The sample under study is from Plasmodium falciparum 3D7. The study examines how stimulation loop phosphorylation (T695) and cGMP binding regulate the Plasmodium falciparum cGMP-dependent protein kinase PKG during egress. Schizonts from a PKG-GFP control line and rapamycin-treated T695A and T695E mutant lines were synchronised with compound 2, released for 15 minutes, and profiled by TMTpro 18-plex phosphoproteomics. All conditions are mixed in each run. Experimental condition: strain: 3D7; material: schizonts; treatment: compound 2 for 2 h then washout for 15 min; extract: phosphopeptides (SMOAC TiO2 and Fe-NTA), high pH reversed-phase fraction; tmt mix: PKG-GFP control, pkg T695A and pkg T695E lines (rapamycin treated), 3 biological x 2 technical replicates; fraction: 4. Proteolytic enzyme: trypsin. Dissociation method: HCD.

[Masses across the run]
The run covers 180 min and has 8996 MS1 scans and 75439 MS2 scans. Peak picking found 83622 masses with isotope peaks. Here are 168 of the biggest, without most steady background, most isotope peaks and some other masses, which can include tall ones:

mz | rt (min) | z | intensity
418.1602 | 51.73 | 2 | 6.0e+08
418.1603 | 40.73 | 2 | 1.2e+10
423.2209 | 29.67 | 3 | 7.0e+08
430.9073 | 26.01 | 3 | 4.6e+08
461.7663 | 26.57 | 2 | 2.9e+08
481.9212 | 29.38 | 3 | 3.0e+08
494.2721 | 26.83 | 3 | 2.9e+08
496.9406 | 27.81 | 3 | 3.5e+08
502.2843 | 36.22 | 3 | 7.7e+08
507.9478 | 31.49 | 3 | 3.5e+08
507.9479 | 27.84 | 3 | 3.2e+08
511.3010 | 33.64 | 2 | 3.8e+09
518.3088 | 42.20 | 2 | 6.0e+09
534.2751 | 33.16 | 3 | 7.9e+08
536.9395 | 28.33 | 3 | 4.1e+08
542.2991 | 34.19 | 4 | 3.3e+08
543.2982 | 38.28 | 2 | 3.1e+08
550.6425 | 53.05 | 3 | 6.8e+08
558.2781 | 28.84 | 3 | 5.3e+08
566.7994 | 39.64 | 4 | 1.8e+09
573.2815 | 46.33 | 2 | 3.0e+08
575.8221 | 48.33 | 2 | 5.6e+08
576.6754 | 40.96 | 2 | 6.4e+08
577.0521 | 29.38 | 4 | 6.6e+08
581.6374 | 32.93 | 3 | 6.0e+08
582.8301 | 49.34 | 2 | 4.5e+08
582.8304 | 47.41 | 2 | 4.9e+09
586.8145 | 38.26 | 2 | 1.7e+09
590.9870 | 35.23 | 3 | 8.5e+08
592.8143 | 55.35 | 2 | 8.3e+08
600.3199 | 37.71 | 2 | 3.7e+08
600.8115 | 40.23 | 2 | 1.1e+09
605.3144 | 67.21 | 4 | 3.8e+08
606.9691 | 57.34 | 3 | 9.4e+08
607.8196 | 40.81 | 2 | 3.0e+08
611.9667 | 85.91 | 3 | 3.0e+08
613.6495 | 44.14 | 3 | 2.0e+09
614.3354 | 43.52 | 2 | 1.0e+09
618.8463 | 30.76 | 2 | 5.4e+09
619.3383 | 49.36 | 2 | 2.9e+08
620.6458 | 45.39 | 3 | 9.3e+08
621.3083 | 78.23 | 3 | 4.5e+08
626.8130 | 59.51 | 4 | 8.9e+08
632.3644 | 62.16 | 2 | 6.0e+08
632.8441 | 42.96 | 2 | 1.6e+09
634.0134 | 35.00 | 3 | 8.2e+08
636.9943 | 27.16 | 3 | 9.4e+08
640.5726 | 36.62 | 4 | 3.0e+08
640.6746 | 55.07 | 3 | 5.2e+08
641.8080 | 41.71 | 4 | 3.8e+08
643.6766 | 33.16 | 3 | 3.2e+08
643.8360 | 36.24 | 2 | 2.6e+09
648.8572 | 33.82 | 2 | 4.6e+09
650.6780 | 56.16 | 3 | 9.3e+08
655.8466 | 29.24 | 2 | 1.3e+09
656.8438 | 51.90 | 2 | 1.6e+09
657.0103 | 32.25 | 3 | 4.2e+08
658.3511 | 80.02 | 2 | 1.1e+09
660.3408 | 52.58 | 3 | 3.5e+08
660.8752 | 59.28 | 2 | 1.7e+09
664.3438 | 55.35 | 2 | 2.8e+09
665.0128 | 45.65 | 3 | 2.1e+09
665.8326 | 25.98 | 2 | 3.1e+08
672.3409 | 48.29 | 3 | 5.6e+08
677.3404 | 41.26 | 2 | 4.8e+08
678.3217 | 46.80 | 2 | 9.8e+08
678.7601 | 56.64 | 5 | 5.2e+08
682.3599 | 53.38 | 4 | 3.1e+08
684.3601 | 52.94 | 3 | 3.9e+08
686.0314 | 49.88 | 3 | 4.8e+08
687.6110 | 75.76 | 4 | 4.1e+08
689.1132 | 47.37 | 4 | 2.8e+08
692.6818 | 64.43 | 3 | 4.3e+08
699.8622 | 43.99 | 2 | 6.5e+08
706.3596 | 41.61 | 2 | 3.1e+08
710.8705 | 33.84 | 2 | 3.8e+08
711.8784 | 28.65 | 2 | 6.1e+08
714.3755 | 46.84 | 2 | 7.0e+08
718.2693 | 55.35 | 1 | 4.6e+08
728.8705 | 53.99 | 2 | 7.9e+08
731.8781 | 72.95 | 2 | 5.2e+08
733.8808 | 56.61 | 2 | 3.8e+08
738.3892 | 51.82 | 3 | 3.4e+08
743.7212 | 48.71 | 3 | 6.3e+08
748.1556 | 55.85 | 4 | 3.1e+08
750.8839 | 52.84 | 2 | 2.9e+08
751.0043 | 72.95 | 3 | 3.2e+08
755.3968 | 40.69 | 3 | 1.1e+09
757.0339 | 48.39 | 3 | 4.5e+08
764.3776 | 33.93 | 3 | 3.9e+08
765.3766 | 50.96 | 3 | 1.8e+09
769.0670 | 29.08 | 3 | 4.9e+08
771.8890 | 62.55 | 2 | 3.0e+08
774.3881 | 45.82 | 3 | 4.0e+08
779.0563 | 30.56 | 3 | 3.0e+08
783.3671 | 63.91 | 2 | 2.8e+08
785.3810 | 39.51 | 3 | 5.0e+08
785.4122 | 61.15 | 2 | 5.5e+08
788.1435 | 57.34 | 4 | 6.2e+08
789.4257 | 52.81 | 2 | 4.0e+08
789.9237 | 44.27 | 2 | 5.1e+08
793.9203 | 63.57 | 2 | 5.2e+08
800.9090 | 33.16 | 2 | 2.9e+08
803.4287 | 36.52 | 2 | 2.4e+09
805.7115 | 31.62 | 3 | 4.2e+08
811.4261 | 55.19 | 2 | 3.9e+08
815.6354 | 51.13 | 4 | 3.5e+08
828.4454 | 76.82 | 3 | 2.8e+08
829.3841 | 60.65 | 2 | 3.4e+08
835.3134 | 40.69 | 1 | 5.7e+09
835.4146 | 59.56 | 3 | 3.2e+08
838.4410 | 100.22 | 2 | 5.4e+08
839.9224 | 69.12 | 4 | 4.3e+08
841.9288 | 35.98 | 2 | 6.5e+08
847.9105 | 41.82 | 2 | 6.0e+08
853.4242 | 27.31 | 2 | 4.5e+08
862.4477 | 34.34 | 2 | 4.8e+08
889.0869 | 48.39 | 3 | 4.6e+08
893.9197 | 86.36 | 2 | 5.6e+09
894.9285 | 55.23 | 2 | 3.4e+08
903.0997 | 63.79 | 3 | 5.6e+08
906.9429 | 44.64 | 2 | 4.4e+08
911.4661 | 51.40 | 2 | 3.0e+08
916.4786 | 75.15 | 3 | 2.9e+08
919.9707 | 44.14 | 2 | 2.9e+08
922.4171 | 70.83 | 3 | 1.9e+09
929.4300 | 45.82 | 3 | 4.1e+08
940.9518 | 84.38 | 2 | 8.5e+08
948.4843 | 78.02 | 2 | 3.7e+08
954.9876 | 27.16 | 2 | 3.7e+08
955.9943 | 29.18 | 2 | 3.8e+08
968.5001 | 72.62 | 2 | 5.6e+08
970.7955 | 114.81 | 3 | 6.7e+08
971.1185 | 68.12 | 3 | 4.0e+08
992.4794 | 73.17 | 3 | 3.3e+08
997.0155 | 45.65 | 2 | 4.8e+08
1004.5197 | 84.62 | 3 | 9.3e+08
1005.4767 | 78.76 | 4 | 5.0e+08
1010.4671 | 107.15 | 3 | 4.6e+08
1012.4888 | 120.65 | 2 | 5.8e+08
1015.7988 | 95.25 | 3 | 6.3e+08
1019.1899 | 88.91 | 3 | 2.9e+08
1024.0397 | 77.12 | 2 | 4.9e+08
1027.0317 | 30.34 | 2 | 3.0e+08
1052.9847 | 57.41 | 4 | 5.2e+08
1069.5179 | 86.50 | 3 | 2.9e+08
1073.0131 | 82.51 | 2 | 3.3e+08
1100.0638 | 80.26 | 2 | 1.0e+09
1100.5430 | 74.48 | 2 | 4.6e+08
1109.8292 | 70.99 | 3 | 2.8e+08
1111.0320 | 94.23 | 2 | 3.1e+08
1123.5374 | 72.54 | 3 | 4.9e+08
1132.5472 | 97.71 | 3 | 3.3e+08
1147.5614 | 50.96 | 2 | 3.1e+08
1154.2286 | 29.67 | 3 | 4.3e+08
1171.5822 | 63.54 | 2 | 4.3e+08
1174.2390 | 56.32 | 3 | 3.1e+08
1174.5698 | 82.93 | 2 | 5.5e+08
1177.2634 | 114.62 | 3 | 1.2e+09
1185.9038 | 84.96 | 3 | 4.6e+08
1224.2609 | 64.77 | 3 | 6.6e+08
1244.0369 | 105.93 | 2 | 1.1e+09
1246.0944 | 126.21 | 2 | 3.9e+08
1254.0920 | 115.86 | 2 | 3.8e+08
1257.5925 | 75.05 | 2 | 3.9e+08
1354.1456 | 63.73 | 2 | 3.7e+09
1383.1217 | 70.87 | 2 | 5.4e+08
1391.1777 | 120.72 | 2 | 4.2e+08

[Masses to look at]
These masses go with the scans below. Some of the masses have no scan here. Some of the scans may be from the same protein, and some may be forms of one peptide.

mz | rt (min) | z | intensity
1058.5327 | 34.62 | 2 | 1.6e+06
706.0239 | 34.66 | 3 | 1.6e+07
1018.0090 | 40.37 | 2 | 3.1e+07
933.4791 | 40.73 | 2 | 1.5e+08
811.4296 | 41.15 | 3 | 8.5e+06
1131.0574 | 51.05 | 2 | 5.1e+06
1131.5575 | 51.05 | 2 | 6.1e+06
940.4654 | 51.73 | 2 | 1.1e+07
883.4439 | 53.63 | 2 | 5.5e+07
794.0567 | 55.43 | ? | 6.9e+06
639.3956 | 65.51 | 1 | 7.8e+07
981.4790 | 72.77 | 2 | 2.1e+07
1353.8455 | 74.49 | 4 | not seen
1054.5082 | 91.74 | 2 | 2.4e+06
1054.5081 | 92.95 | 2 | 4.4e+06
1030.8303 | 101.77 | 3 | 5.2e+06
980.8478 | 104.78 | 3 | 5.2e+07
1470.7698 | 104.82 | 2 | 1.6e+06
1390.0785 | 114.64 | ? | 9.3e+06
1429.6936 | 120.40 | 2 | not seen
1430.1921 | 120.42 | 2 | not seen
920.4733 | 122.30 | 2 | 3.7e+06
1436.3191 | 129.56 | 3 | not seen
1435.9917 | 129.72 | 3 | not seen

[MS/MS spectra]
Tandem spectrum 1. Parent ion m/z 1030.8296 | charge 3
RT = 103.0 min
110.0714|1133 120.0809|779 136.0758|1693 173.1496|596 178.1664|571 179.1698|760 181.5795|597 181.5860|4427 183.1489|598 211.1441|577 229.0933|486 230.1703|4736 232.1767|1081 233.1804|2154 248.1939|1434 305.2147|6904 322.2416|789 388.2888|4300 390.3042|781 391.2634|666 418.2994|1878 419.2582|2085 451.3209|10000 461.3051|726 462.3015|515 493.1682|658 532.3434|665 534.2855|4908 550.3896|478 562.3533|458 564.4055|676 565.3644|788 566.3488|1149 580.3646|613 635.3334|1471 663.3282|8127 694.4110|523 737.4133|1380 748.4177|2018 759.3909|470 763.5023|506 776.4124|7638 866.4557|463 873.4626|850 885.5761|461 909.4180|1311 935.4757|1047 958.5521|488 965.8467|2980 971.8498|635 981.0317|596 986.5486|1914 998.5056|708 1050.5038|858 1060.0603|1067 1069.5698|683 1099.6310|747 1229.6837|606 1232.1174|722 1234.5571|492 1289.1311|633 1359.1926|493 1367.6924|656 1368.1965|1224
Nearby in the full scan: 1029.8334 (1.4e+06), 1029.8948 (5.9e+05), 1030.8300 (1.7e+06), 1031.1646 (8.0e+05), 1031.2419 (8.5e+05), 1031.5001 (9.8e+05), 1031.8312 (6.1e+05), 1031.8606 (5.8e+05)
Assignment: (tmtpro)-NDEIPLIEK(tmtpro)S(ph)DDS(ph)EGNDK(tmtpro)
Probability: 0.99
Labelled peaks: 451.32 is y1, 663.33 is b3, 776.41 is b4, 305.21 is whole tag, 534.29 is b2, 419.26 is b1, 748.42 is a4, 986.55 is b6, 635.33 is a3, 737.41 is y4, 566.35 is y2, 935.48 is y6-98, 1050.50 is y7-98, 873.46 is b5, 1099.63 is b7, 391.26 is a1, 183.15 is internal IP-28, 211.14 is internal IP, 958.55 is a6, 759.39 is b4-17, 866.46 is y5, 885.58 is internal PLIEK(tmtpro), 562.35 is internal EK(tmtpro)

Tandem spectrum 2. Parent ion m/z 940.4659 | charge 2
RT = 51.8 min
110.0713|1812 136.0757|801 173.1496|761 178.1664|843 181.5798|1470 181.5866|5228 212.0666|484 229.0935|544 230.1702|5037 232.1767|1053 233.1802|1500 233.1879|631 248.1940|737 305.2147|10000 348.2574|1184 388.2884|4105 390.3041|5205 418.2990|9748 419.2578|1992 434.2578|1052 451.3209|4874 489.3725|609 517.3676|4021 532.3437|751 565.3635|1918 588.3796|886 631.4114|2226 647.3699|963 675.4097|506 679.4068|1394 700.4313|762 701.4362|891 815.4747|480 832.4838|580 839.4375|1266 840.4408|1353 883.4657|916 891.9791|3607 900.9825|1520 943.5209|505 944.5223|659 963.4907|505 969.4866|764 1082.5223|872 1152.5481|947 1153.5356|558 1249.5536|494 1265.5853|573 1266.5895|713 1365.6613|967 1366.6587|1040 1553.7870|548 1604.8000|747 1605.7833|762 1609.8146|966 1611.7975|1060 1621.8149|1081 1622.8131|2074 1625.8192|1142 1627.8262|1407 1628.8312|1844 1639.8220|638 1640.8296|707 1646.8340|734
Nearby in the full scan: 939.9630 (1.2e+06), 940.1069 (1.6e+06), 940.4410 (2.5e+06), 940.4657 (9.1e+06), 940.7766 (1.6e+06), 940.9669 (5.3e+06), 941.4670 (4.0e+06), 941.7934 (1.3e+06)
Assignment: (tmtpro)-IVNS(ph)NEC(cam)NNK(tmtpro)
Probability: 0.99
Labelled peaks: 305.21 is whole tag, 418.30 is b1, 390.30 is a1, 451.32 is y1, 517.37 is b2, 631.41 is b3, 565.36 is y2, 679.41 is y3, 840.44 is y4 M+1, 839.44 is y4, 1082.52 is y6, 700.43 is b4-98, 1266.59 is y8-98 M+1, 489.37 is a2, 1265.59 is y8-98, 943.52 is b6-98

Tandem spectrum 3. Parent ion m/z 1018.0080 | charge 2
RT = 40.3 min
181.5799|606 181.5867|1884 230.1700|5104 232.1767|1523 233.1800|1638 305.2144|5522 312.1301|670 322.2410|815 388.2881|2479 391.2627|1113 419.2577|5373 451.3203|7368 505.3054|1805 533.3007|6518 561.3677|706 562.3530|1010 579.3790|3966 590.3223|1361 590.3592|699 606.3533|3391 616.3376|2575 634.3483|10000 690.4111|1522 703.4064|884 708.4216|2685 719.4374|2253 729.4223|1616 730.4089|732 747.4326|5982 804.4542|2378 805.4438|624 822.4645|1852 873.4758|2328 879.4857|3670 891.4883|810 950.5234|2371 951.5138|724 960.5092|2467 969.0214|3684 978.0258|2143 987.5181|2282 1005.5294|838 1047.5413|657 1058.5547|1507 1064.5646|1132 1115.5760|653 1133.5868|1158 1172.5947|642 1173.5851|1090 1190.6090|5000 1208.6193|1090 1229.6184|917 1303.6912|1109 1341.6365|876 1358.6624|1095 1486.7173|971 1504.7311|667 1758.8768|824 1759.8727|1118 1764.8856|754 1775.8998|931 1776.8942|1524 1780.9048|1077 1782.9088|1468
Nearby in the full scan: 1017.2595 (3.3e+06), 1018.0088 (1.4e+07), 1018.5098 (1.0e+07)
Assignment: (tmtpro)-NNTIGS(ph)NAGNEQK(tmtpro)
Probability: 0.99
Labelled peaks: 634.35 is b3, 451.32 is y1, 533.30 is b2, 747.43 is b4, 305.21 is whole tag, 419.26 is b1, 1190.61 is y9-98, 579.38 is y2, 969.02 is parent-98^2+, 879.49 is y5, 606.35 is a3, 708.42 is y3, 616.34 is b3-18, 804.45 is b5, 950.52 is y6, 873.48 is b6-98, 987.52 is b7-98, 719.44 is a4, 822.46 is y4, 505.31 is a2, 729.42 is b4-18, 690.41 is y3-18, 1058.55 is b8-98, 1133.59 is y8-98, 1064.56 is y7, 391.26 is a1, 1303.69 is y10-98, 1358.66 is b11-98, 562.35 is y2-17, 1486.72 is b12-98, 1229.62 is b10-98, 730.41 is b4-17, 561.37 is y2-18, 1047.54 is y7-17, 1115.58 is b9-98, 805.44 is y4-17

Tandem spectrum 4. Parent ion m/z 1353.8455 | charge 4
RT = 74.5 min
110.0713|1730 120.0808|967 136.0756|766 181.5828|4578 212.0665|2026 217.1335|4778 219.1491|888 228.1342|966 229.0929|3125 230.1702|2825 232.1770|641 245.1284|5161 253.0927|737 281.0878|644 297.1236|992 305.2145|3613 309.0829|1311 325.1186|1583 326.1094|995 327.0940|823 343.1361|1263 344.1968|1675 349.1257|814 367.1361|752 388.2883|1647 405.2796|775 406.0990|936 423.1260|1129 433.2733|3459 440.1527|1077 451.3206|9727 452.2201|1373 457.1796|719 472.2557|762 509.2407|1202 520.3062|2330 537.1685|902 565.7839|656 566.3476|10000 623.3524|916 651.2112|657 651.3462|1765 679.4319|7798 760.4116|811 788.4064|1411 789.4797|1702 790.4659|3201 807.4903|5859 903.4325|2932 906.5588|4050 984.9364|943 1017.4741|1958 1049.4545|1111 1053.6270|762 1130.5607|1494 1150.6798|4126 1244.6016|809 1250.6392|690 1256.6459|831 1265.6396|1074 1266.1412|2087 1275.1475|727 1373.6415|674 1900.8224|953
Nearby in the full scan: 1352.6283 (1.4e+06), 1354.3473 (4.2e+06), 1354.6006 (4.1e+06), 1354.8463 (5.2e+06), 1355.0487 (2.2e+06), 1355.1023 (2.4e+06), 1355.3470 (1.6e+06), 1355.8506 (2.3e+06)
Assignment: unassigned

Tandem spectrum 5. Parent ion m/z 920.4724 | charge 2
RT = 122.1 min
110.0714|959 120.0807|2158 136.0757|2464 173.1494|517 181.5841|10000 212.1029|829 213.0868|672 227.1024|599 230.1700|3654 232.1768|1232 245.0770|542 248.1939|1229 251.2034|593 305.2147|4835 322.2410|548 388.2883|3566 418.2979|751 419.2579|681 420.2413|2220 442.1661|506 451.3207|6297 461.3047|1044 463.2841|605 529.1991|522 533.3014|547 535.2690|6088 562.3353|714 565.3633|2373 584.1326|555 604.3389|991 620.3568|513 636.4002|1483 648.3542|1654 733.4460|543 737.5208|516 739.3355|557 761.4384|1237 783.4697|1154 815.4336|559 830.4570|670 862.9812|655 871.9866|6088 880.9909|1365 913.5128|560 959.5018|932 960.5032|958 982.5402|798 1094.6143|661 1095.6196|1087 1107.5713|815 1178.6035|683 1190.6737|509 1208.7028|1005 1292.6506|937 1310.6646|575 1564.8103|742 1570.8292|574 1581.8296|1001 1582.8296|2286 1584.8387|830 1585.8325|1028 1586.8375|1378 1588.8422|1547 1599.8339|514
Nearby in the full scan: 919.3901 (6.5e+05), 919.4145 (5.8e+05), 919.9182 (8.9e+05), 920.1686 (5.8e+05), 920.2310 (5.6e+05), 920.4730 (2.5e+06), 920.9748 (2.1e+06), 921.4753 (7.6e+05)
Assignment: (tmtpro)-DDILS(ph)EFANK(tmtpro)
Probability: 0.99
Labelled peaks: 451.32 is y1, 535.27 is b2, 305.21 is whole tag, 565.36 is y2, 420.24 is b1, 120.08 is Imm-F, 648.35 is b3, 636.40 is y3, 761.44 is b4, 783.47 is y4, 960.50 is b6-98 M+1, 959.50 is b6-98, 830.46 is b5-98, 1094.61 is y7-98, 733.45 is a4, 620.36 is a3

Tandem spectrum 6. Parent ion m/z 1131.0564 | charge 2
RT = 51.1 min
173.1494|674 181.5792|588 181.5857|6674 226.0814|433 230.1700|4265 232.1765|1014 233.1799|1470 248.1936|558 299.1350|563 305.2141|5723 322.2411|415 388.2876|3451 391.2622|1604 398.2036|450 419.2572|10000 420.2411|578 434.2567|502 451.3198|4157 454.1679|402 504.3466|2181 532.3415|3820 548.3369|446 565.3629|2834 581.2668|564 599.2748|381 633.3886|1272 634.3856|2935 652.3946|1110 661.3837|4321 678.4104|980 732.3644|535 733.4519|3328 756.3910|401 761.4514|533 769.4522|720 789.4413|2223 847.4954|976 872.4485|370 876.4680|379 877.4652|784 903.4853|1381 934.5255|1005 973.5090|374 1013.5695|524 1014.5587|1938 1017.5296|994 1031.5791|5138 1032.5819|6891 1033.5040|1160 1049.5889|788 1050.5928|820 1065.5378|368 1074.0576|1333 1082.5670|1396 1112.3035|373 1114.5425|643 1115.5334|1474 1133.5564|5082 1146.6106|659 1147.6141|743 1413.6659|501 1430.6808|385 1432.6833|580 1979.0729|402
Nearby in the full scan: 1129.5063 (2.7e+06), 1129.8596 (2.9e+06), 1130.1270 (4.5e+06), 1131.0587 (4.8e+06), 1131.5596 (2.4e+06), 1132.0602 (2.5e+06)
Assignment: (tmtpro)-NLEQNNDPSNVS(ph)NK(tmtpro)
Probability: 0.99
Labelled peaks: 419.26 is b1, 305.21 is whole tag, 1031.58 is y7-98, 661.38 is b3, 451.32 is y1, 532.34 is b2, 733.45 is y4-98, 634.39 is y3-98, 565.36 is y2, 789.44 is b4, 504.35 is a2, 391.26 is a1, 1115.53 is b7-17, 903.49 is b5, 633.39 is a3, 934.53 is y6-98, 1017.53 is b6, 847.50 is y5-98, 1147.61 is y8-98 M+1, 1146.61 is y8-98, 1114.54 is b7-18, 299.14 is internal PSN, 732.36 is y3, 761.45 is a4, 1413.67 is b10-17, 398.20 is internal PSNV, 548.34 is y2-17, 1430.68 is b10

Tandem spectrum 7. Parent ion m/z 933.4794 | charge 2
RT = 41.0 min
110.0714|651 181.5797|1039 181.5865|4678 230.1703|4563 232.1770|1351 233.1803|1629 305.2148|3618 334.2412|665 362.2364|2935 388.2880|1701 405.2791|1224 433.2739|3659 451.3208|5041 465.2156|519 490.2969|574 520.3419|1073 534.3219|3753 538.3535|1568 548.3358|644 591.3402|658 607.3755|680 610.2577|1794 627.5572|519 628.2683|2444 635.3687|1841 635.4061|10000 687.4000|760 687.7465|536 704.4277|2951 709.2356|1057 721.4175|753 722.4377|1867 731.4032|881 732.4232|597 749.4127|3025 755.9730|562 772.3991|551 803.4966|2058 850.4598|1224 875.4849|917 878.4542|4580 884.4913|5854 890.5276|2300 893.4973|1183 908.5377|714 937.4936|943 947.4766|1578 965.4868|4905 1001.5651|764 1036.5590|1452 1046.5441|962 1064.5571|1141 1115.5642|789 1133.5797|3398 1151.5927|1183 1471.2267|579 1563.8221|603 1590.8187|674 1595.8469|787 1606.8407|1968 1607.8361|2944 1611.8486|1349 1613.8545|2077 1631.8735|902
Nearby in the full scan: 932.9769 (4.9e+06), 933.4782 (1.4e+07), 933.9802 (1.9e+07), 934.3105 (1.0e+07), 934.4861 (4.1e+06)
Assignment: (tmtpro)-GATTNESVS(ph)PSK(tmtpro)
Probability: 0.99
Labelled peaks: 635.41 is y3, 884.49 is parent-98^2+, 451.32 is y1, 965.49 is b7, 878.45 is b6, 534.32 is b3, 433.27 is b2, 305.21 is whole tag, 1133.58 is b9-98, 749.41 is b5, 704.43 is y4-98, 362.24 is b1, 890.53 is y6-98, 803.50 is y5-98, 635.37 is b4, 947.48 is b7-18, 538.35 is y2, 1036.56 is a8, 405.28 is a2, 850.46 is a6, 1064.56 is b8, 520.34 is y2-18, 1046.54 is b8-18, 937.49 is a7, 731.40 is b5-18, 721.42 is a5, 607.38 is a4, 334.24 is a1

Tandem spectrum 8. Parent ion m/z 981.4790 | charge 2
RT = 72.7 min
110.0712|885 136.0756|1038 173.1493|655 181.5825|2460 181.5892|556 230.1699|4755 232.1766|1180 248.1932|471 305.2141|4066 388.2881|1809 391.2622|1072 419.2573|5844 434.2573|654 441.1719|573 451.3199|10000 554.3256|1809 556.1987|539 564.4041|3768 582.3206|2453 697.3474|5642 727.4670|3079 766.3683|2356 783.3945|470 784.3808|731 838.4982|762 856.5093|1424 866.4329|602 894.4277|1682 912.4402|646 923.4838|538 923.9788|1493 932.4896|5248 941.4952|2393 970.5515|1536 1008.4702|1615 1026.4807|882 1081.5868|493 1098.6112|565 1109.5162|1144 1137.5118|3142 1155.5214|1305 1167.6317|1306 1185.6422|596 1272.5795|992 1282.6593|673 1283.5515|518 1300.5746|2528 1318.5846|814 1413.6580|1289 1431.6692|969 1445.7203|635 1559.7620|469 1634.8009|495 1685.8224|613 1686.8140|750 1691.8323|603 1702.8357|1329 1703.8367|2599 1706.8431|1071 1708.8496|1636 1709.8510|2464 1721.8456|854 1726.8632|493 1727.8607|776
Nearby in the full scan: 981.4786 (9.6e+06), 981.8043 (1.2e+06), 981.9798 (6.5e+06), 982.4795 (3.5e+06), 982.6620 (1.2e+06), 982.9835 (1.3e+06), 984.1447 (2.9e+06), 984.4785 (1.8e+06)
Assignment: (tmtpro)-NYDS(ph)QNEYLK(tmtpro)
Probability: 0.99
Labelled peaks: 451.32 is y1, 419.26 is b1, 697.35 is b3, 932.49 is parent-98^2+, 305.21 is whole tag, 564.40 is y2, 1137.51 is b7-98, 727.47 is y3, 1300.57 is b8-98, 582.32 is b2, 766.37 is b4-98, 554.33 is a2, 894.43 is b5-98, 1008.47 is b6-98, 970.55 is y5, 856.51 is y4, 1167.63 is y7-98, 1413.66 is b9-98, 391.26 is a1, 136.08 is Imm-Y, 838.50 is y4-18, 1282.66 is y8-98, 1445.72 is y9-98, 1098.61 is y6, 1081.59 is y6-17

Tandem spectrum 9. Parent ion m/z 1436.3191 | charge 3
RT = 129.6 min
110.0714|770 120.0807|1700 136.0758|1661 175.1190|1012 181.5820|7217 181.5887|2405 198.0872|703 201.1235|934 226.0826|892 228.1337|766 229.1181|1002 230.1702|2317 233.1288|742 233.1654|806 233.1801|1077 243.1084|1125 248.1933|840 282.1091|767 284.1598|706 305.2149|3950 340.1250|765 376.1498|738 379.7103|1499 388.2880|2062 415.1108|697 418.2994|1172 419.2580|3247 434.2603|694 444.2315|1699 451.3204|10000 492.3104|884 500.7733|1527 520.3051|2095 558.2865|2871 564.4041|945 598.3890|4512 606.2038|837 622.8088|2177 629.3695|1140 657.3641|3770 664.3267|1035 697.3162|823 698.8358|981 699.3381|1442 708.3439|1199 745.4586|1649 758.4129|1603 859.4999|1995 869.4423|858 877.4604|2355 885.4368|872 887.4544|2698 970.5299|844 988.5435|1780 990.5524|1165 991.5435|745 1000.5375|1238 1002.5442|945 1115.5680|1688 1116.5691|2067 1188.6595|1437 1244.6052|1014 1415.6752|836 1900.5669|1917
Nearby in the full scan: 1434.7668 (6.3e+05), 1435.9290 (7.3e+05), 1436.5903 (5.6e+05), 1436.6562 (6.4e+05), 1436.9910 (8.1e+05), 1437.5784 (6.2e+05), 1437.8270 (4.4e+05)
Assignment: (tmtpro)-NTHTELDET(ph)SIQNNLDSPYDDDSESLENFFK(tmtpro) at M+1
Probability: 0.70
Close rivals: (tmtpro)-NTHTELDETS(ph)IQNNLDSPYDDDSESLENFFK(tmtpro) at M+1, probability 0.15; (tmtpro)-NTHTELDETSIQNNLDS(ph)PYDDDSESLENFFK(tmtpro) at M+1, probability 0.10
Localization is not certain.
Labelled peaks under the best match: 451.32 is y1, 598.39 is y2, 305.21 is whole tag, 657.36 is b3, 419.26 is b1, 558.29 is b7^2+, 887.45 is b5, 622.81 is b8^2+, 520.31 is b2, 1116.57 is b7 M+1, 859.50 is y4, 988.54 is y5, 120.08 is Imm-F, 444.23 is b5^2+, 1115.57 is b7, 136.08 is Imm-Y, 745.46 is y3, 758.41 is b4, 500.77 is b6^2+, 379.71 is b4^2+, 1188.66 is y7, 1000.54 is b6, 629.37 is a3, 243.11 is internal QN, 664.33 is b9-98^2+, 1244.61 is b8, 229.12 is internal LD, 201.12 is internal SI, 492.31 is a2, 885.44 is b13-98^2+, 869.44 is b5-18, 970.53 is y5-18, 606.20 is internal PYDDD, 110.07 is Imm-H, 228.13 is internal NL, 376.15 is internal PYD

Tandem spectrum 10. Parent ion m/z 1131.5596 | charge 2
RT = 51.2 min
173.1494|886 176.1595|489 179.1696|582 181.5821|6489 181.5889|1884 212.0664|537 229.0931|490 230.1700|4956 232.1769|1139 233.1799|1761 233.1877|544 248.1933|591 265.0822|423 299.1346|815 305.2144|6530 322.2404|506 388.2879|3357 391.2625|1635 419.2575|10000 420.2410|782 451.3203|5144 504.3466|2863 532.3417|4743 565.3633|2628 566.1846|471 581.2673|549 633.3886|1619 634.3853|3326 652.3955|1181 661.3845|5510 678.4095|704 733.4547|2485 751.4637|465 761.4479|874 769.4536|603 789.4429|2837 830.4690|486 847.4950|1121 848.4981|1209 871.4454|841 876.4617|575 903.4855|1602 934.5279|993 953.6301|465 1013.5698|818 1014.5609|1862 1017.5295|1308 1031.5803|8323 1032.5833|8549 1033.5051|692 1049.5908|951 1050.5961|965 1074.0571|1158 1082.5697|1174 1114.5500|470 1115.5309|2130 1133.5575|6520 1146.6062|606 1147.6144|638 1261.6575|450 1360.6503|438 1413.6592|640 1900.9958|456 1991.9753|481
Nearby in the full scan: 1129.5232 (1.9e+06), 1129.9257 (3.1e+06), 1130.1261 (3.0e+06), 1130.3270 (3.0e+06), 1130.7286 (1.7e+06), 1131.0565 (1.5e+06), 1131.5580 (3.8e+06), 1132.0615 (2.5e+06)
Assignment: (tmtpro)-NLEQNNDPSNVS(ph)NK(tmtpro) at M+1
Probability: 0.65
Close rivals: (tmtpro)-NLEQNNDPS(ph)NVSNK(tmtpro) at M+1, probability 0.30
Localization is not certain.
Labelled peaks under the best match: 419.26 is b1, 1032.58 is y7-98 M+1, 1031.58 is y7-98, 305.21 is whole tag, 661.38 is b3, 451.32 is y1, 532.34 is b2, 634.39 is y3-98, 504.35 is a2, 789.44 is b4, 565.36 is y2, 733.45 is y4-98, 1115.53 is b7-17, 391.26 is a1, 633.39 is a3, 903.49 is b5, 1017.53 is b6, 848.50 is y5-98 M+1, 847.50 is y5-98, 934.53 is y6-98, 761.45 is a4, 299.13 is internal PSN, 1413.66 is b10-17, 1147.61 is y8-98 M+1, 1146.61 is y8-98, 229.09 is internal NN, 1114.55 is b7-18

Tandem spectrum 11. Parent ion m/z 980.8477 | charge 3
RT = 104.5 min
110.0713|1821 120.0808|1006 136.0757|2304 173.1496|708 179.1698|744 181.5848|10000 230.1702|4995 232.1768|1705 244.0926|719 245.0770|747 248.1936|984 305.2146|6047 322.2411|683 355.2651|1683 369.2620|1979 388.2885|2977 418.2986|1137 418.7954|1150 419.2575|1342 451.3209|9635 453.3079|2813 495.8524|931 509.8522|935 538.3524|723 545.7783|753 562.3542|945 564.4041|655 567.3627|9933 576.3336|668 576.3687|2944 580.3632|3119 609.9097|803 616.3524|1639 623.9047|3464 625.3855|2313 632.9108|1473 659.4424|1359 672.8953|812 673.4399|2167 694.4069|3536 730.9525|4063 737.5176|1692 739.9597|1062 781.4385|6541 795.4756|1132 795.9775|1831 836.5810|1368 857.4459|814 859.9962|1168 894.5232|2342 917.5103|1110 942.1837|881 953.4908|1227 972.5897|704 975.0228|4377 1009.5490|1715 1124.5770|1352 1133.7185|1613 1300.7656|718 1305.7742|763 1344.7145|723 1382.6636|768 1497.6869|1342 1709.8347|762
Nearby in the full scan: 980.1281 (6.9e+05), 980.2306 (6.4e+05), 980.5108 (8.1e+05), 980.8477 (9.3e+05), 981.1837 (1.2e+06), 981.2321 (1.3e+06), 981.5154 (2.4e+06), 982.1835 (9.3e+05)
Assignment: (tmtpro)-K(tmtpro)VS(ph)IDLVDEEDDISNEK(tmtpro)
Probability: 0.99
Labelled peaks: 567.36 is b5-98^2+, 451.32 is y1, 781.44 is y4, 305.21 is whole tag, 975.02 is b12-98^2+, 730.95 is b8-98^2+, 694.41 is y3, 623.90 is b6-98^2+, 580.36 is y2, 453.31 is b3-98^2+, 894.52 is y5, 673.44 is b7-98^2+, 369.26 is b1^2+, 795.98 is b9-98^2+ M+1, 1009.55 is y6, 737.52 is b1, 616.35 is b5^2+, 1133.72 is b5-98, 836.58 is b2, 1124.58 is y7, 1497.69 is y10, 860.00 is b10-98^2+, 418.80 is b2^2+, 795.48 is b9-98^2+, 917.51 is b11-98^2+, 562.35 is y2-18, 509.85 is b4-98^2+, 672.90 is b6^2+, 1382.66 is y9, 1709.83 is y12, 245.08 is internal DE, 244.09 is internal NE

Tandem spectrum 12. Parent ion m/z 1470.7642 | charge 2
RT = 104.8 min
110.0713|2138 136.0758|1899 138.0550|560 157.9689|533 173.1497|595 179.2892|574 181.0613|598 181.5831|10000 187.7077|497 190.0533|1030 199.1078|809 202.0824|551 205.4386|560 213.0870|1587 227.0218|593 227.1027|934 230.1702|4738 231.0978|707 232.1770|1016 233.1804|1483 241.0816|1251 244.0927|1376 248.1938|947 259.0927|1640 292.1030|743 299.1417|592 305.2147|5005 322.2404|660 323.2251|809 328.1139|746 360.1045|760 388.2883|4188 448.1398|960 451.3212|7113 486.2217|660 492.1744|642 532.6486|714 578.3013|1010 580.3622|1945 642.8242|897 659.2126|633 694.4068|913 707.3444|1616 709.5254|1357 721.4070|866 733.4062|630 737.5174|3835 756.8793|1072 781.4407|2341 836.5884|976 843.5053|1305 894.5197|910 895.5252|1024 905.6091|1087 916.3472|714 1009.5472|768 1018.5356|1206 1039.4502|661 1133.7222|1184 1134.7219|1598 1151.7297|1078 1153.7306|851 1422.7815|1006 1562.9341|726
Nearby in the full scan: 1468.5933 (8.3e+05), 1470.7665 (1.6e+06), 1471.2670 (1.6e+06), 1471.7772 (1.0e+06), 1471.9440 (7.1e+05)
The same neutral mass as scan 11, at another charge and at about the same time. Recurring here: that scan's b1, b2, y1, y2, y3, y4, y5 and y6.
Assignment: (tmtpro)-K(tmtpro)VS(ph)IDLVDEEDDISNEK(tmtpro)
Probability: 0.99
Labelled peaks: 451.32 is y1, 305.21 is whole tag, 737.52 is b1, 781.44 is y4, 580.36 is y2, 1134.72 is b5-98 M+1, 709.53 is a1, 1133.72 is b5-98, 905.61 is b3-98, 895.53 is y5 M+1, 836.59 is b2, 694.41 is y3, 894.52 is y5, 1009.55 is y6, 360.10 is internal EDD

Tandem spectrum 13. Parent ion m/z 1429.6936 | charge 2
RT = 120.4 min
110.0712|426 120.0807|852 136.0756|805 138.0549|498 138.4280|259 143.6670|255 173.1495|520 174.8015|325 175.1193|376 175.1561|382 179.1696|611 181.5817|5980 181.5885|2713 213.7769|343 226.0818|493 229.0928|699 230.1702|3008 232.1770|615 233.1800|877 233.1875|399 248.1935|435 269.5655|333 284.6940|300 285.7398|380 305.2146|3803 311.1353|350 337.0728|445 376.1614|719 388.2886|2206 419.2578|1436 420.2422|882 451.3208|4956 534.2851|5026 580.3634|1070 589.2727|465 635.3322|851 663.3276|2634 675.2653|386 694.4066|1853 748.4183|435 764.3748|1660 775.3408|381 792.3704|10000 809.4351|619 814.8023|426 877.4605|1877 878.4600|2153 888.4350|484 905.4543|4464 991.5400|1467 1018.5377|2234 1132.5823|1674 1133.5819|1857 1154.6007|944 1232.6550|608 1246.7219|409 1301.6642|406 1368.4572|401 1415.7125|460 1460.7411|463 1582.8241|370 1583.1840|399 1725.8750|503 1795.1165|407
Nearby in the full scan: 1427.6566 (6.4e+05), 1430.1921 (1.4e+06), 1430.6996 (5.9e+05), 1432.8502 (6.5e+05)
Assignment: (tmtpro)-NDEEIINVNNFYLS(ph)DNEK(tmtpro)
Probability: 0.99
Labelled peaks: 792.37 is b4, 534.29 is b2, 451.32 is y1, 905.45 is b5, 305.21 is whole tag, 663.33 is b3, 1018.54 is b6, 878.46 is y5-98, 877.46 is a5, 1133.58 is b7 M+1, 694.41 is y3, 1132.58 is b7, 764.37 is a4, 991.54 is y6-98, 419.26 is b1, 580.36 is y2, 1154.60 is y7-98, 120.08 is Imm-F, 635.33 is a3, 136.08 is Imm-Y, 376.16 is internal NNF, 229.09 is internal NN, 809.44 is y4, 888.44 is b5-17, 1415.71 is y9-98, 1301.66 is y8-98, 775.34 is b4-17

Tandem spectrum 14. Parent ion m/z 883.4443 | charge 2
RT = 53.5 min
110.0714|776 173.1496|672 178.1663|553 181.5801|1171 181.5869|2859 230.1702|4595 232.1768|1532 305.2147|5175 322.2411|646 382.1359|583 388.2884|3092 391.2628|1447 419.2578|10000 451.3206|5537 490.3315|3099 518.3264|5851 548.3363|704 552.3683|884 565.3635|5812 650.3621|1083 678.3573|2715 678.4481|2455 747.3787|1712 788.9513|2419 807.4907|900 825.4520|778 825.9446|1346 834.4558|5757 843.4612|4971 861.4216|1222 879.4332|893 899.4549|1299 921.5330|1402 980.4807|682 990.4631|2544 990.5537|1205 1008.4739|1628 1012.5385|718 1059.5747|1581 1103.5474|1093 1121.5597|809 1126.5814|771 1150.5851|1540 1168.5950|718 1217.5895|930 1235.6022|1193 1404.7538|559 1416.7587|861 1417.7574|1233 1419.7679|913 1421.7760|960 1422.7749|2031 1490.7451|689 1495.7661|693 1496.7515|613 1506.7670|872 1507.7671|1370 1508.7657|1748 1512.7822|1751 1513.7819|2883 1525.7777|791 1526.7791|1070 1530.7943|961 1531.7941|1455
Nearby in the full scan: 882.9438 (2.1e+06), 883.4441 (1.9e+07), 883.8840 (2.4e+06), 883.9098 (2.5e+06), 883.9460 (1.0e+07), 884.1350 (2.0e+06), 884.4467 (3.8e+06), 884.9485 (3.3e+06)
Assignment: (tmtpro)-NVC(cam)S(ph)NEINK(tmtpro)
Probability: 0.99
Labelled peaks: 419.26 is b1, 518.33 is b2, 565.36 is y2, 834.46 is parent-98^2+, 451.32 is y1, 305.21 is whole tag, 490.33 is a2, 678.36 is b3, 990.46 is b6-98, 678.45 is y3, 747.38 is b4-98, 1150.59 is y7-98, 391.26 is a1, 921.53 is y5, 861.42 is b5-98, 990.55 is y6-98, 1103.55 is b7-98, 650.36 is a3, 1217.59 is b8-98, 807.49 is y4, 548.34 is y2-17

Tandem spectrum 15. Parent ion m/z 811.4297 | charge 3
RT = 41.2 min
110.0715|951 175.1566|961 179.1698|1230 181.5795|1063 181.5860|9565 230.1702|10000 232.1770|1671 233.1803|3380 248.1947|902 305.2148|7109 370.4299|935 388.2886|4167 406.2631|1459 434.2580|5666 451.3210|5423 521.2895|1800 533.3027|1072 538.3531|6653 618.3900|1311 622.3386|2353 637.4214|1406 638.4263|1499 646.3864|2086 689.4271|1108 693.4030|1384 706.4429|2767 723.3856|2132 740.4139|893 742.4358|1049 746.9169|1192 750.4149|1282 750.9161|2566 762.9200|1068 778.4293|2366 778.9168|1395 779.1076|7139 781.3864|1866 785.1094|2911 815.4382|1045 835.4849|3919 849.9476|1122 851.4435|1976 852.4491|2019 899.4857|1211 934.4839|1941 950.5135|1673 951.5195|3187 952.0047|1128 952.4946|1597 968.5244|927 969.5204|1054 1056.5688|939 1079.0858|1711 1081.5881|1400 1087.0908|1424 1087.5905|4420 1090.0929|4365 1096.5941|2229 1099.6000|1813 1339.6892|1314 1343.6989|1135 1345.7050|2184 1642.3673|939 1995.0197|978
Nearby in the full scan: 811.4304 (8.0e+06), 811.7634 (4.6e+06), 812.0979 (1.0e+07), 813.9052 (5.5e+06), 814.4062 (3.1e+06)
Assignment: (tmtpro)-ESTTQTK(tmtpro)DES(ph)VSK(tmtpro)
Probability: 0.99
Labelled peaks: 305.21 is whole tag, 538.35 is y2, 434.26 is b1, 451.32 is y1, 835.48 is y5-98, 706.44 is y4-98, 778.43 is internal TK(tmtpro)DE, 622.34 is b3, 723.39 is b4, 852.45 is b5 M+1, 851.44 is b5, 934.48 is b6-18, 521.29 is b2, 950.51 is y6-98, 952.49 is b6, 406.26 is a1, 637.42 is y3, 750.41 is b8^2+, 742.44 is y8-98^2+

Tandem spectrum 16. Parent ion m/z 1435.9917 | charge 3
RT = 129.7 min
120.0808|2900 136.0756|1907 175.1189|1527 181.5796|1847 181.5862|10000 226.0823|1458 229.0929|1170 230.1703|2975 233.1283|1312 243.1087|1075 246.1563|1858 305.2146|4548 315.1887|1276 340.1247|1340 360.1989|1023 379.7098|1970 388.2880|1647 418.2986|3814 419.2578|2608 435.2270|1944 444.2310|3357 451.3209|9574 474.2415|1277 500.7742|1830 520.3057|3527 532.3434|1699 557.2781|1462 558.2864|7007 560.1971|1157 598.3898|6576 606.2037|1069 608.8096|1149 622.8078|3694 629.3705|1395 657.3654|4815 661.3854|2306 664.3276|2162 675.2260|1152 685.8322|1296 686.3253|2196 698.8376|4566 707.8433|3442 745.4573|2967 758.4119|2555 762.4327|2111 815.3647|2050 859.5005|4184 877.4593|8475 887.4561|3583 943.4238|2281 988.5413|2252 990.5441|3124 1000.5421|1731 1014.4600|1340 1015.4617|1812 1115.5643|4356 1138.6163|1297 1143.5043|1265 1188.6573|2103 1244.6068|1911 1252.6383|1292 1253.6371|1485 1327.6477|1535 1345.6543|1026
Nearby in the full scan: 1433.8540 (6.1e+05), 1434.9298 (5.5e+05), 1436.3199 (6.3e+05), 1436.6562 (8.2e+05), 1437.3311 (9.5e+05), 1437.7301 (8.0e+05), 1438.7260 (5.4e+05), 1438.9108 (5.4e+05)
Assignment: (tmtpro)-NTHTELDETS(ph)IQNNLDSPYDDDSESLENFFK(tmtpro)
Probability: 0.50
Close rivals: (tmtpro)-NTHTELDETSIQNNLDS(ph)PYDDDSESLENFFK(tmtpro), probability 0.20; (tmtpro)-NTHTELDET(ph)SIQNNLDSPYDDDSESLENFFK(tmtpro), probability 0.20; (tmtpro)-NTHTELDETSIQNNLDSPYDDDS(ph)ESLENFFK(tmtpro), probability 0.05
Localization is not certain.
Labelled peaks under the best match: 451.32 is y1, 558.29 is b7^2+, 598.39 is y2, 657.37 is b3, 305.21 is whole tag, 1115.56 is b7, 859.50 is y4, 622.81 is b8^2+, 887.46 is b5, 520.31 is b2, 707.84 is b10-98^2+, 444.23 is b5^2+, 745.46 is y3, 120.08 is Imm-F, 419.26 is b1, 758.41 is b4, 988.54 is y5, 664.33 is b9-18^2+, 1188.66 is y7, 379.71 is b4^2+, 435.23 is b5-18^2+, 1244.61 is b8, 136.08 is Imm-Y, 500.77 is b6^2+, 1000.54 is b6, 1327.65 is b9-18, 629.37 is a3, 229.09 is internal NN, 243.11 is internal QN, 606.20 is internal PYDDD, 1345.65 is b9

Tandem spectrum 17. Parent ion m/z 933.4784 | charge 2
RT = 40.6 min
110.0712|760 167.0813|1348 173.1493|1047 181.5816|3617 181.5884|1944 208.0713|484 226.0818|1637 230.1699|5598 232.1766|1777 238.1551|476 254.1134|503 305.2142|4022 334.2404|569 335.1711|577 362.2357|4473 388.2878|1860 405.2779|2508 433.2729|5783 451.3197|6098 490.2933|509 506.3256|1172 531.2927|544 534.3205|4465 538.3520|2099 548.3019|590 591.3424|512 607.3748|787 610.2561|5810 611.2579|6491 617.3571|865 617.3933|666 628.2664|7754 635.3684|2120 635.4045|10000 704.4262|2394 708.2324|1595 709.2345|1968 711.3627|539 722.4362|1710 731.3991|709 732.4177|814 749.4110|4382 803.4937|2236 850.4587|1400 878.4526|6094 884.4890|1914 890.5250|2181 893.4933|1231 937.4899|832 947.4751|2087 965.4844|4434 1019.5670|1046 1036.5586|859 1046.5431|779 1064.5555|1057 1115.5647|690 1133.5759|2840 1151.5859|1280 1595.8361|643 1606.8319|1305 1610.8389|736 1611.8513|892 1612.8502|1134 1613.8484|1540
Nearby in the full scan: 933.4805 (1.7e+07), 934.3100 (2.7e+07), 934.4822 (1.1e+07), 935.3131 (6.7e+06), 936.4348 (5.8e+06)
The same precursor as scan 7 and at about the same time. The peaks in common include scan 7's b4, b5, b6, b7, b8, y1, y2 and y3.
Assignment: (tmtpro)-GATTNESVS(ph)PSK(tmtpro)
Probability: 0.99
Labelled peaks: 635.40 is y3, 451.32 is y1, 878.45 is b6, 433.27 is b2, 362.24 is b1, 534.32 is b3, 965.48 is b7, 749.41 is b5, 305.21 is whole tag, 1133.58 is b9-98, 405.28 is a2, 704.43 is y4-98, 803.49 is y5-98, 890.53 is y6-98, 635.37 is b4, 538.35 is y2, 947.48 is b7-18, 884.49 is parent-98^2+, 850.46 is a6, 506.33 is a3, 1064.56 is b8, 1019.57 is y7-98, 617.36 is b4-18, 1036.56 is a8, 937.49 is a7, 607.37 is a4, 1046.54 is b8-18, 731.40 is b5-18, 617.39 is y3-18, 334.24 is a1

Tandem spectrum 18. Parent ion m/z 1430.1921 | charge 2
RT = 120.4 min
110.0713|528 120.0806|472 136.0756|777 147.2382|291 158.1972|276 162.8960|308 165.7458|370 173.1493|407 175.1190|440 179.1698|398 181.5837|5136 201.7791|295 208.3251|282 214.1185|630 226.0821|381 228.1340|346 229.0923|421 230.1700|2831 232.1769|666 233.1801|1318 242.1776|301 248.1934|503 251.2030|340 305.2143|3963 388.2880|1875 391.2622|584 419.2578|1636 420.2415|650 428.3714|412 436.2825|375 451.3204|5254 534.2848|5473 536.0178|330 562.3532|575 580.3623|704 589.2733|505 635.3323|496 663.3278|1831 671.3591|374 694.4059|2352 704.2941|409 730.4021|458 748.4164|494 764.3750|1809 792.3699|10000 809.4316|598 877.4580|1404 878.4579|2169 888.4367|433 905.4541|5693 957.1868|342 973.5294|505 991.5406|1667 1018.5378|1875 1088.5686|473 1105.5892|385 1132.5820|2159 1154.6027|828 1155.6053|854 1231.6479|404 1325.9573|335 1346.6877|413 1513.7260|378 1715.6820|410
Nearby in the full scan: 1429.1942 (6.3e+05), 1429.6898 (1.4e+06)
Assignment: (tmtpro)-NDEEIINVNNFYLS(ph)DNEK(tmtpro) at M+1
Probability: 0.99
Labelled peaks: 792.37 is b4, 905.45 is b5, 534.28 is b2, 451.32 is y1, 305.21 is whole tag, 694.41 is y3, 878.46 is y5-98, 1132.58 is b7, 1018.54 is b6, 663.33 is b3, 764.38 is a4, 991.54 is y6-98, 419.26 is b1, 877.46 is a5, 1155.61 is y7-98 M+1, 1154.60 is y7-98, 136.08 is Imm-Y, 580.36 is y2, 214.12 is internal NV, 809.43 is y4, 391.26 is a1, 562.35 is y2-18, 635.33 is a3, 120.08 is Imm-F, 229.09 is internal NN, 1231.65 is b8, 228.13 is internal IN

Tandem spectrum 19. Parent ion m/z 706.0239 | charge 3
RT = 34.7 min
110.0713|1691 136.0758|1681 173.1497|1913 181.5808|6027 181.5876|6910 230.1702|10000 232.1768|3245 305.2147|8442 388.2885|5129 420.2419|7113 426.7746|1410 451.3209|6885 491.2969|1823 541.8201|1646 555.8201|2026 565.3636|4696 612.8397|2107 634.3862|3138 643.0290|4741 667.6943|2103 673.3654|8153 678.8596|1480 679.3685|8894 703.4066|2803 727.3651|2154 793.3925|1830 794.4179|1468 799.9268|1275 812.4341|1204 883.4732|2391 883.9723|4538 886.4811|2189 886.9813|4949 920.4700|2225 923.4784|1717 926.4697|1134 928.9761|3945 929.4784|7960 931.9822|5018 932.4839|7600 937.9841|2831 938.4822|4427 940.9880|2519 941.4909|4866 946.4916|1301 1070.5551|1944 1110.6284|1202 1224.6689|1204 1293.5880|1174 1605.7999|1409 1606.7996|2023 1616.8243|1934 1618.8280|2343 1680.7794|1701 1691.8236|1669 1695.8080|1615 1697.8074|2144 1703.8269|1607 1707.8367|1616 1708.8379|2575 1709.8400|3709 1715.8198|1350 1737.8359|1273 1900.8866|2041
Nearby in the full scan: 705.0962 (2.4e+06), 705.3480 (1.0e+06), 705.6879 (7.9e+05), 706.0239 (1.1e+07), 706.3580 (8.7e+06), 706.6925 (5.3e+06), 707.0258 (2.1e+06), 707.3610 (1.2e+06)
Assignment: (tmtpro)-DK(tmtpro)EENC(cam)S(ph)NK(tmtpro)
Probability: 0.99
Labelled peaks: 305.21 is whole tag, 673.37 is parent-98^3+, 420.24 is b1, 451.32 is y1, 565.36 is y2, 634.39 is y3-98, 727.37 is b7-98^2+, 612.84 is b5^2+, 555.82 is b4^2+, 491.30 is b3^2+, 794.42 is y4-98, 426.77 is b2^2+, 799.93 is y8-98^2+, 1224.67 is b5, 1110.63 is b4

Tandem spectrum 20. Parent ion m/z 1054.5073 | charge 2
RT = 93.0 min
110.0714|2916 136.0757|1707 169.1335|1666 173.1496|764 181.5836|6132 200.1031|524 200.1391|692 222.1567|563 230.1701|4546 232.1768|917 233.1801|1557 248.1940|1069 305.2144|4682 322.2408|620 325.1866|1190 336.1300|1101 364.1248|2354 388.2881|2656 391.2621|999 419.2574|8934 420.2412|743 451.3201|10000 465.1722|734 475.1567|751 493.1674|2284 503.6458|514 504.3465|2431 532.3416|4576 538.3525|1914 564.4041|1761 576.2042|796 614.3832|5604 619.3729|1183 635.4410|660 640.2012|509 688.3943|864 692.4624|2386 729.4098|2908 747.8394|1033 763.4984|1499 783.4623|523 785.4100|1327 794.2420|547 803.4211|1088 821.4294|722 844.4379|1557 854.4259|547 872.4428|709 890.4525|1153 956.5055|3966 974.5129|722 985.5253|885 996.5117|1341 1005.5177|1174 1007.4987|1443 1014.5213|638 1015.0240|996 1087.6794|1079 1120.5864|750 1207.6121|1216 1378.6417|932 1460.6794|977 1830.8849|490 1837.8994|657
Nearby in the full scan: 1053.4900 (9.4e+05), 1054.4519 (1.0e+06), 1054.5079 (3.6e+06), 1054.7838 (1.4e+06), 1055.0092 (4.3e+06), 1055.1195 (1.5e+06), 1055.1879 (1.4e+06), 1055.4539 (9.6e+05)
Assignment: (tmtpro)-NISS(ph)DSLYDDYK(tmtpro)
Probability: 0.80
Close rivals: (tmtpro)-NISSDS(ph)LYDDYK(tmtpro), probability 0.20
Localization is not certain.
Labelled peaks under the best match: 451.32 is y1, 419.26 is b1, 614.38 is y2, 305.21 is whole tag, 532.34 is b2, 729.41 is y3, 504.35 is a2, 136.08 is Imm-Y, 844.44 is y4, 1007.50 is y5, 1207.61 is y7, 619.37 is b3, 1005.52 is parent-98^2+, 890.45 is b6-98, 803.42 is b5-98, 391.26 is a1, 688.39 is b4-98, 1120.59 is y6

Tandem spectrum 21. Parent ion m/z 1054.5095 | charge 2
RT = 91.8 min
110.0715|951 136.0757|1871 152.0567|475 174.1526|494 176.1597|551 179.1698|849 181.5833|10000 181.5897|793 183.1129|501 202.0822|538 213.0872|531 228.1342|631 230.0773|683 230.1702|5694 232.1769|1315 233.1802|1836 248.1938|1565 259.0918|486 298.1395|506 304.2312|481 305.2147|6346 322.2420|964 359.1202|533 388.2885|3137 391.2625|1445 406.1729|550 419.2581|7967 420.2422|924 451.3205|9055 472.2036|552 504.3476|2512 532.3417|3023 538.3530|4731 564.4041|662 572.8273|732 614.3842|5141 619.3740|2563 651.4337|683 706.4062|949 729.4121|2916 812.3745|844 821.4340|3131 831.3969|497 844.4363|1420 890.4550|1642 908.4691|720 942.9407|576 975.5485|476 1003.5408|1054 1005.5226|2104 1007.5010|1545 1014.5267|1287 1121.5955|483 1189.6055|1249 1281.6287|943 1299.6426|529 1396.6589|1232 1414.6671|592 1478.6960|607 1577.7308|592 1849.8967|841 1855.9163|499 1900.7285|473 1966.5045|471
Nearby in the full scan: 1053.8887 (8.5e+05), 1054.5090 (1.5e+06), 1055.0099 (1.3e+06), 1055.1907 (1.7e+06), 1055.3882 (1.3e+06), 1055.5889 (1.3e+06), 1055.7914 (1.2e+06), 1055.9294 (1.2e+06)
Assignment: (tmtpro)-NISSDS(ph)LYDDYK(tmtpro)
Probability: 0.99
Labelled peaks: 451.32 is y1, 419.26 is b1, 305.21 is whole tag, 614.38 is y2, 821.43 is b5, 532.34 is b2, 729.41 is y3, 619.37 is b3, 504.35 is a2, 1005.52 is parent-98^2+, 136.08 is Imm-Y, 890.46 is b6-98, 1007.50 is y5, 391.26 is a1, 844.44 is y4, 1189.61 is y7-98, 1396.66 is b10-98, 1003.54 is b7-98, 706.41 is b4, 1281.63 is b9-98, 1478.70 is y10-98

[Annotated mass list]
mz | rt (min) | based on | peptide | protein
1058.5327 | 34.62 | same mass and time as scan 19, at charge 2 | (tmtpro)-DK(tmtpro)EENC(cam)S(ph)NK(tmtpro) | Coiled-coil domain-containing protein 52 (Q8I2P1)
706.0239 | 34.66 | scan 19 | (tmtpro)-DK(tmtpro)EENC(cam)S(ph)NK(tmtpro) | Coiled-coil domain-containing protein 52 (Q8I2P1)
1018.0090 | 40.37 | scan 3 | (tmtpro)-NNTIGS(ph)NAGNEQK(tmtpro) | Nucleoporin NUP138, putative (Q8I3B3)
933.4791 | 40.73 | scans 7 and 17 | (tmtpro)-GATTNESVS(ph)PSK(tmtpro) | Nucleoporin NUP138, putative (Q8I3B3)
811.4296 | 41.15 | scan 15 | (tmtpro)-ESTTQTK(tmtpro)DES(ph)VSK(tmtpro) | Nucleoporin NUP138, putative (Q8I3B3)
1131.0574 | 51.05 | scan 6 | (tmtpro)-NLEQNNDPSNVS(ph)NK(tmtpro) | Kelch domain-containing protein, putative (Q8I5Z1)
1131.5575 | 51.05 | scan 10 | (tmtpro)-NLEQNNDPSNVS(ph)NK(tmtpro) at M+1 (site uncertain) | Kelch domain-containing protein, putative (Q8I5Z1)
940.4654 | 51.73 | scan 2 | (tmtpro)-IVNS(ph)NEC(cam)NNK(tmtpro) | Coiled-coil domain-containing protein 52 (Q8I2P1)
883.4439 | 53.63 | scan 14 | (tmtpro)-NVC(cam)S(ph)NEINK(tmtpro) | Uncharacterized protein (Q8IB11)
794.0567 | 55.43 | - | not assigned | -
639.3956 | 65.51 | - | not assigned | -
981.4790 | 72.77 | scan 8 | (tmtpro)-NYDS(ph)QNEYLK(tmtpro) | Coiled-coil domain-containing protein 52 (Q8I2P1)
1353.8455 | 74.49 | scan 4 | not assigned | -
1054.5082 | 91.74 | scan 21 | (tmtpro)-NISSDS(ph)LYDDYK(tmtpro) | Kelch domain-containing protein, putative (Q8I5Z1)
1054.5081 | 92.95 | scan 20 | (tmtpro)-NISS(ph)DSLYDDYK(tmtpro) (site uncertain) | Kelch domain-containing protein, putative (Q8I5Z1)
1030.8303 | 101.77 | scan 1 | (tmtpro)-NDEIPLIEK(tmtpro)S(ph)DDS(ph)EGNDK(tmtpro) | Nucleolar complex protein 2, putative (Q8IDT3)
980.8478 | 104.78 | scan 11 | (tmtpro)-K(tmtpro)VS(ph)IDLVDEEDDISNEK(tmtpro) | Uncharacterized protein (Q8IB11)
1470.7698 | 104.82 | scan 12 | (tmtpro)-K(tmtpro)VS(ph)IDLVDEEDDISNEK(tmtpro) | Uncharacterized protein (Q8IB11)
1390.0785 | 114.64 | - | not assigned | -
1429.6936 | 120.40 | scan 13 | (tmtpro)-NDEEIINVNNFYLS(ph)DNEK(tmtpro) | Coiled-coil domain-containing protein 52 (Q8I2P1)
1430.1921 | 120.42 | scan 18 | (tmtpro)-NDEEIINVNNFYLS(ph)DNEK(tmtpro) at M+1 | Coiled-coil domain-containing protein 52 (Q8I2P1)
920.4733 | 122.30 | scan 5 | (tmtpro)-DDILS(ph)EFANK(tmtpro) | Nucleoporin NUP138, putative (Q8I3B3)
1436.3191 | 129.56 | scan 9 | (tmtpro)-NTHTELDET(ph)SIQNNLDSPYDDDSESLENFFK(tmtpro) at M+1 (site uncertain) | Nucleolar complex protein 2, putative (Q8IDT3)
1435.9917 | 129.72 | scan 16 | (tmtpro)-NTHTELDETS(ph)IQNNLDSPYDDDSESLENFFK(tmtpro) (site uncertain) | Nucleolar complex protein 2, putative (Q8IDT3)

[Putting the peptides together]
- Scans 1, 9 and 16: 2 peptides of Nucleolar complex protein 2, putative (PF3D7_1340300, Q8IDT3). These scans cover residues 102-132 and 207-224 of its 955 residues.
- Scans 2, 8, 13, 18 and 19: 4 peptides of Coiled-coil domain-containing protein 52 (PF3D7_0926800, Q8I2P1). These scans cover residues 48-57, 88-105, 969-978 and 1157-1165 of its 1225 residues.
- Scans 3, 5, 7, 15 and 17: 4 peptides of Nucleoporin NUP138, putative (PF3D7_0903500, Q8I3B3). These scans cover residues 601-612, 690-702, 959-971 and 1348-1357 of its 1384 residues.
- Scans 6, 10, 20 and 21: 2 peptides of Kelch domain-containing protein, putative (PF3D7_1205400, Q8I5Z1). These scans cover residues 445-456 and 690-703 of its 1085 residues.
- Scans 11, 12 and 14: 2 peptides of Uncharacterized protein (PF3D7_0817600, Q8IB11). These scans cover residues 178-194 and 218-226 of its 962 residues.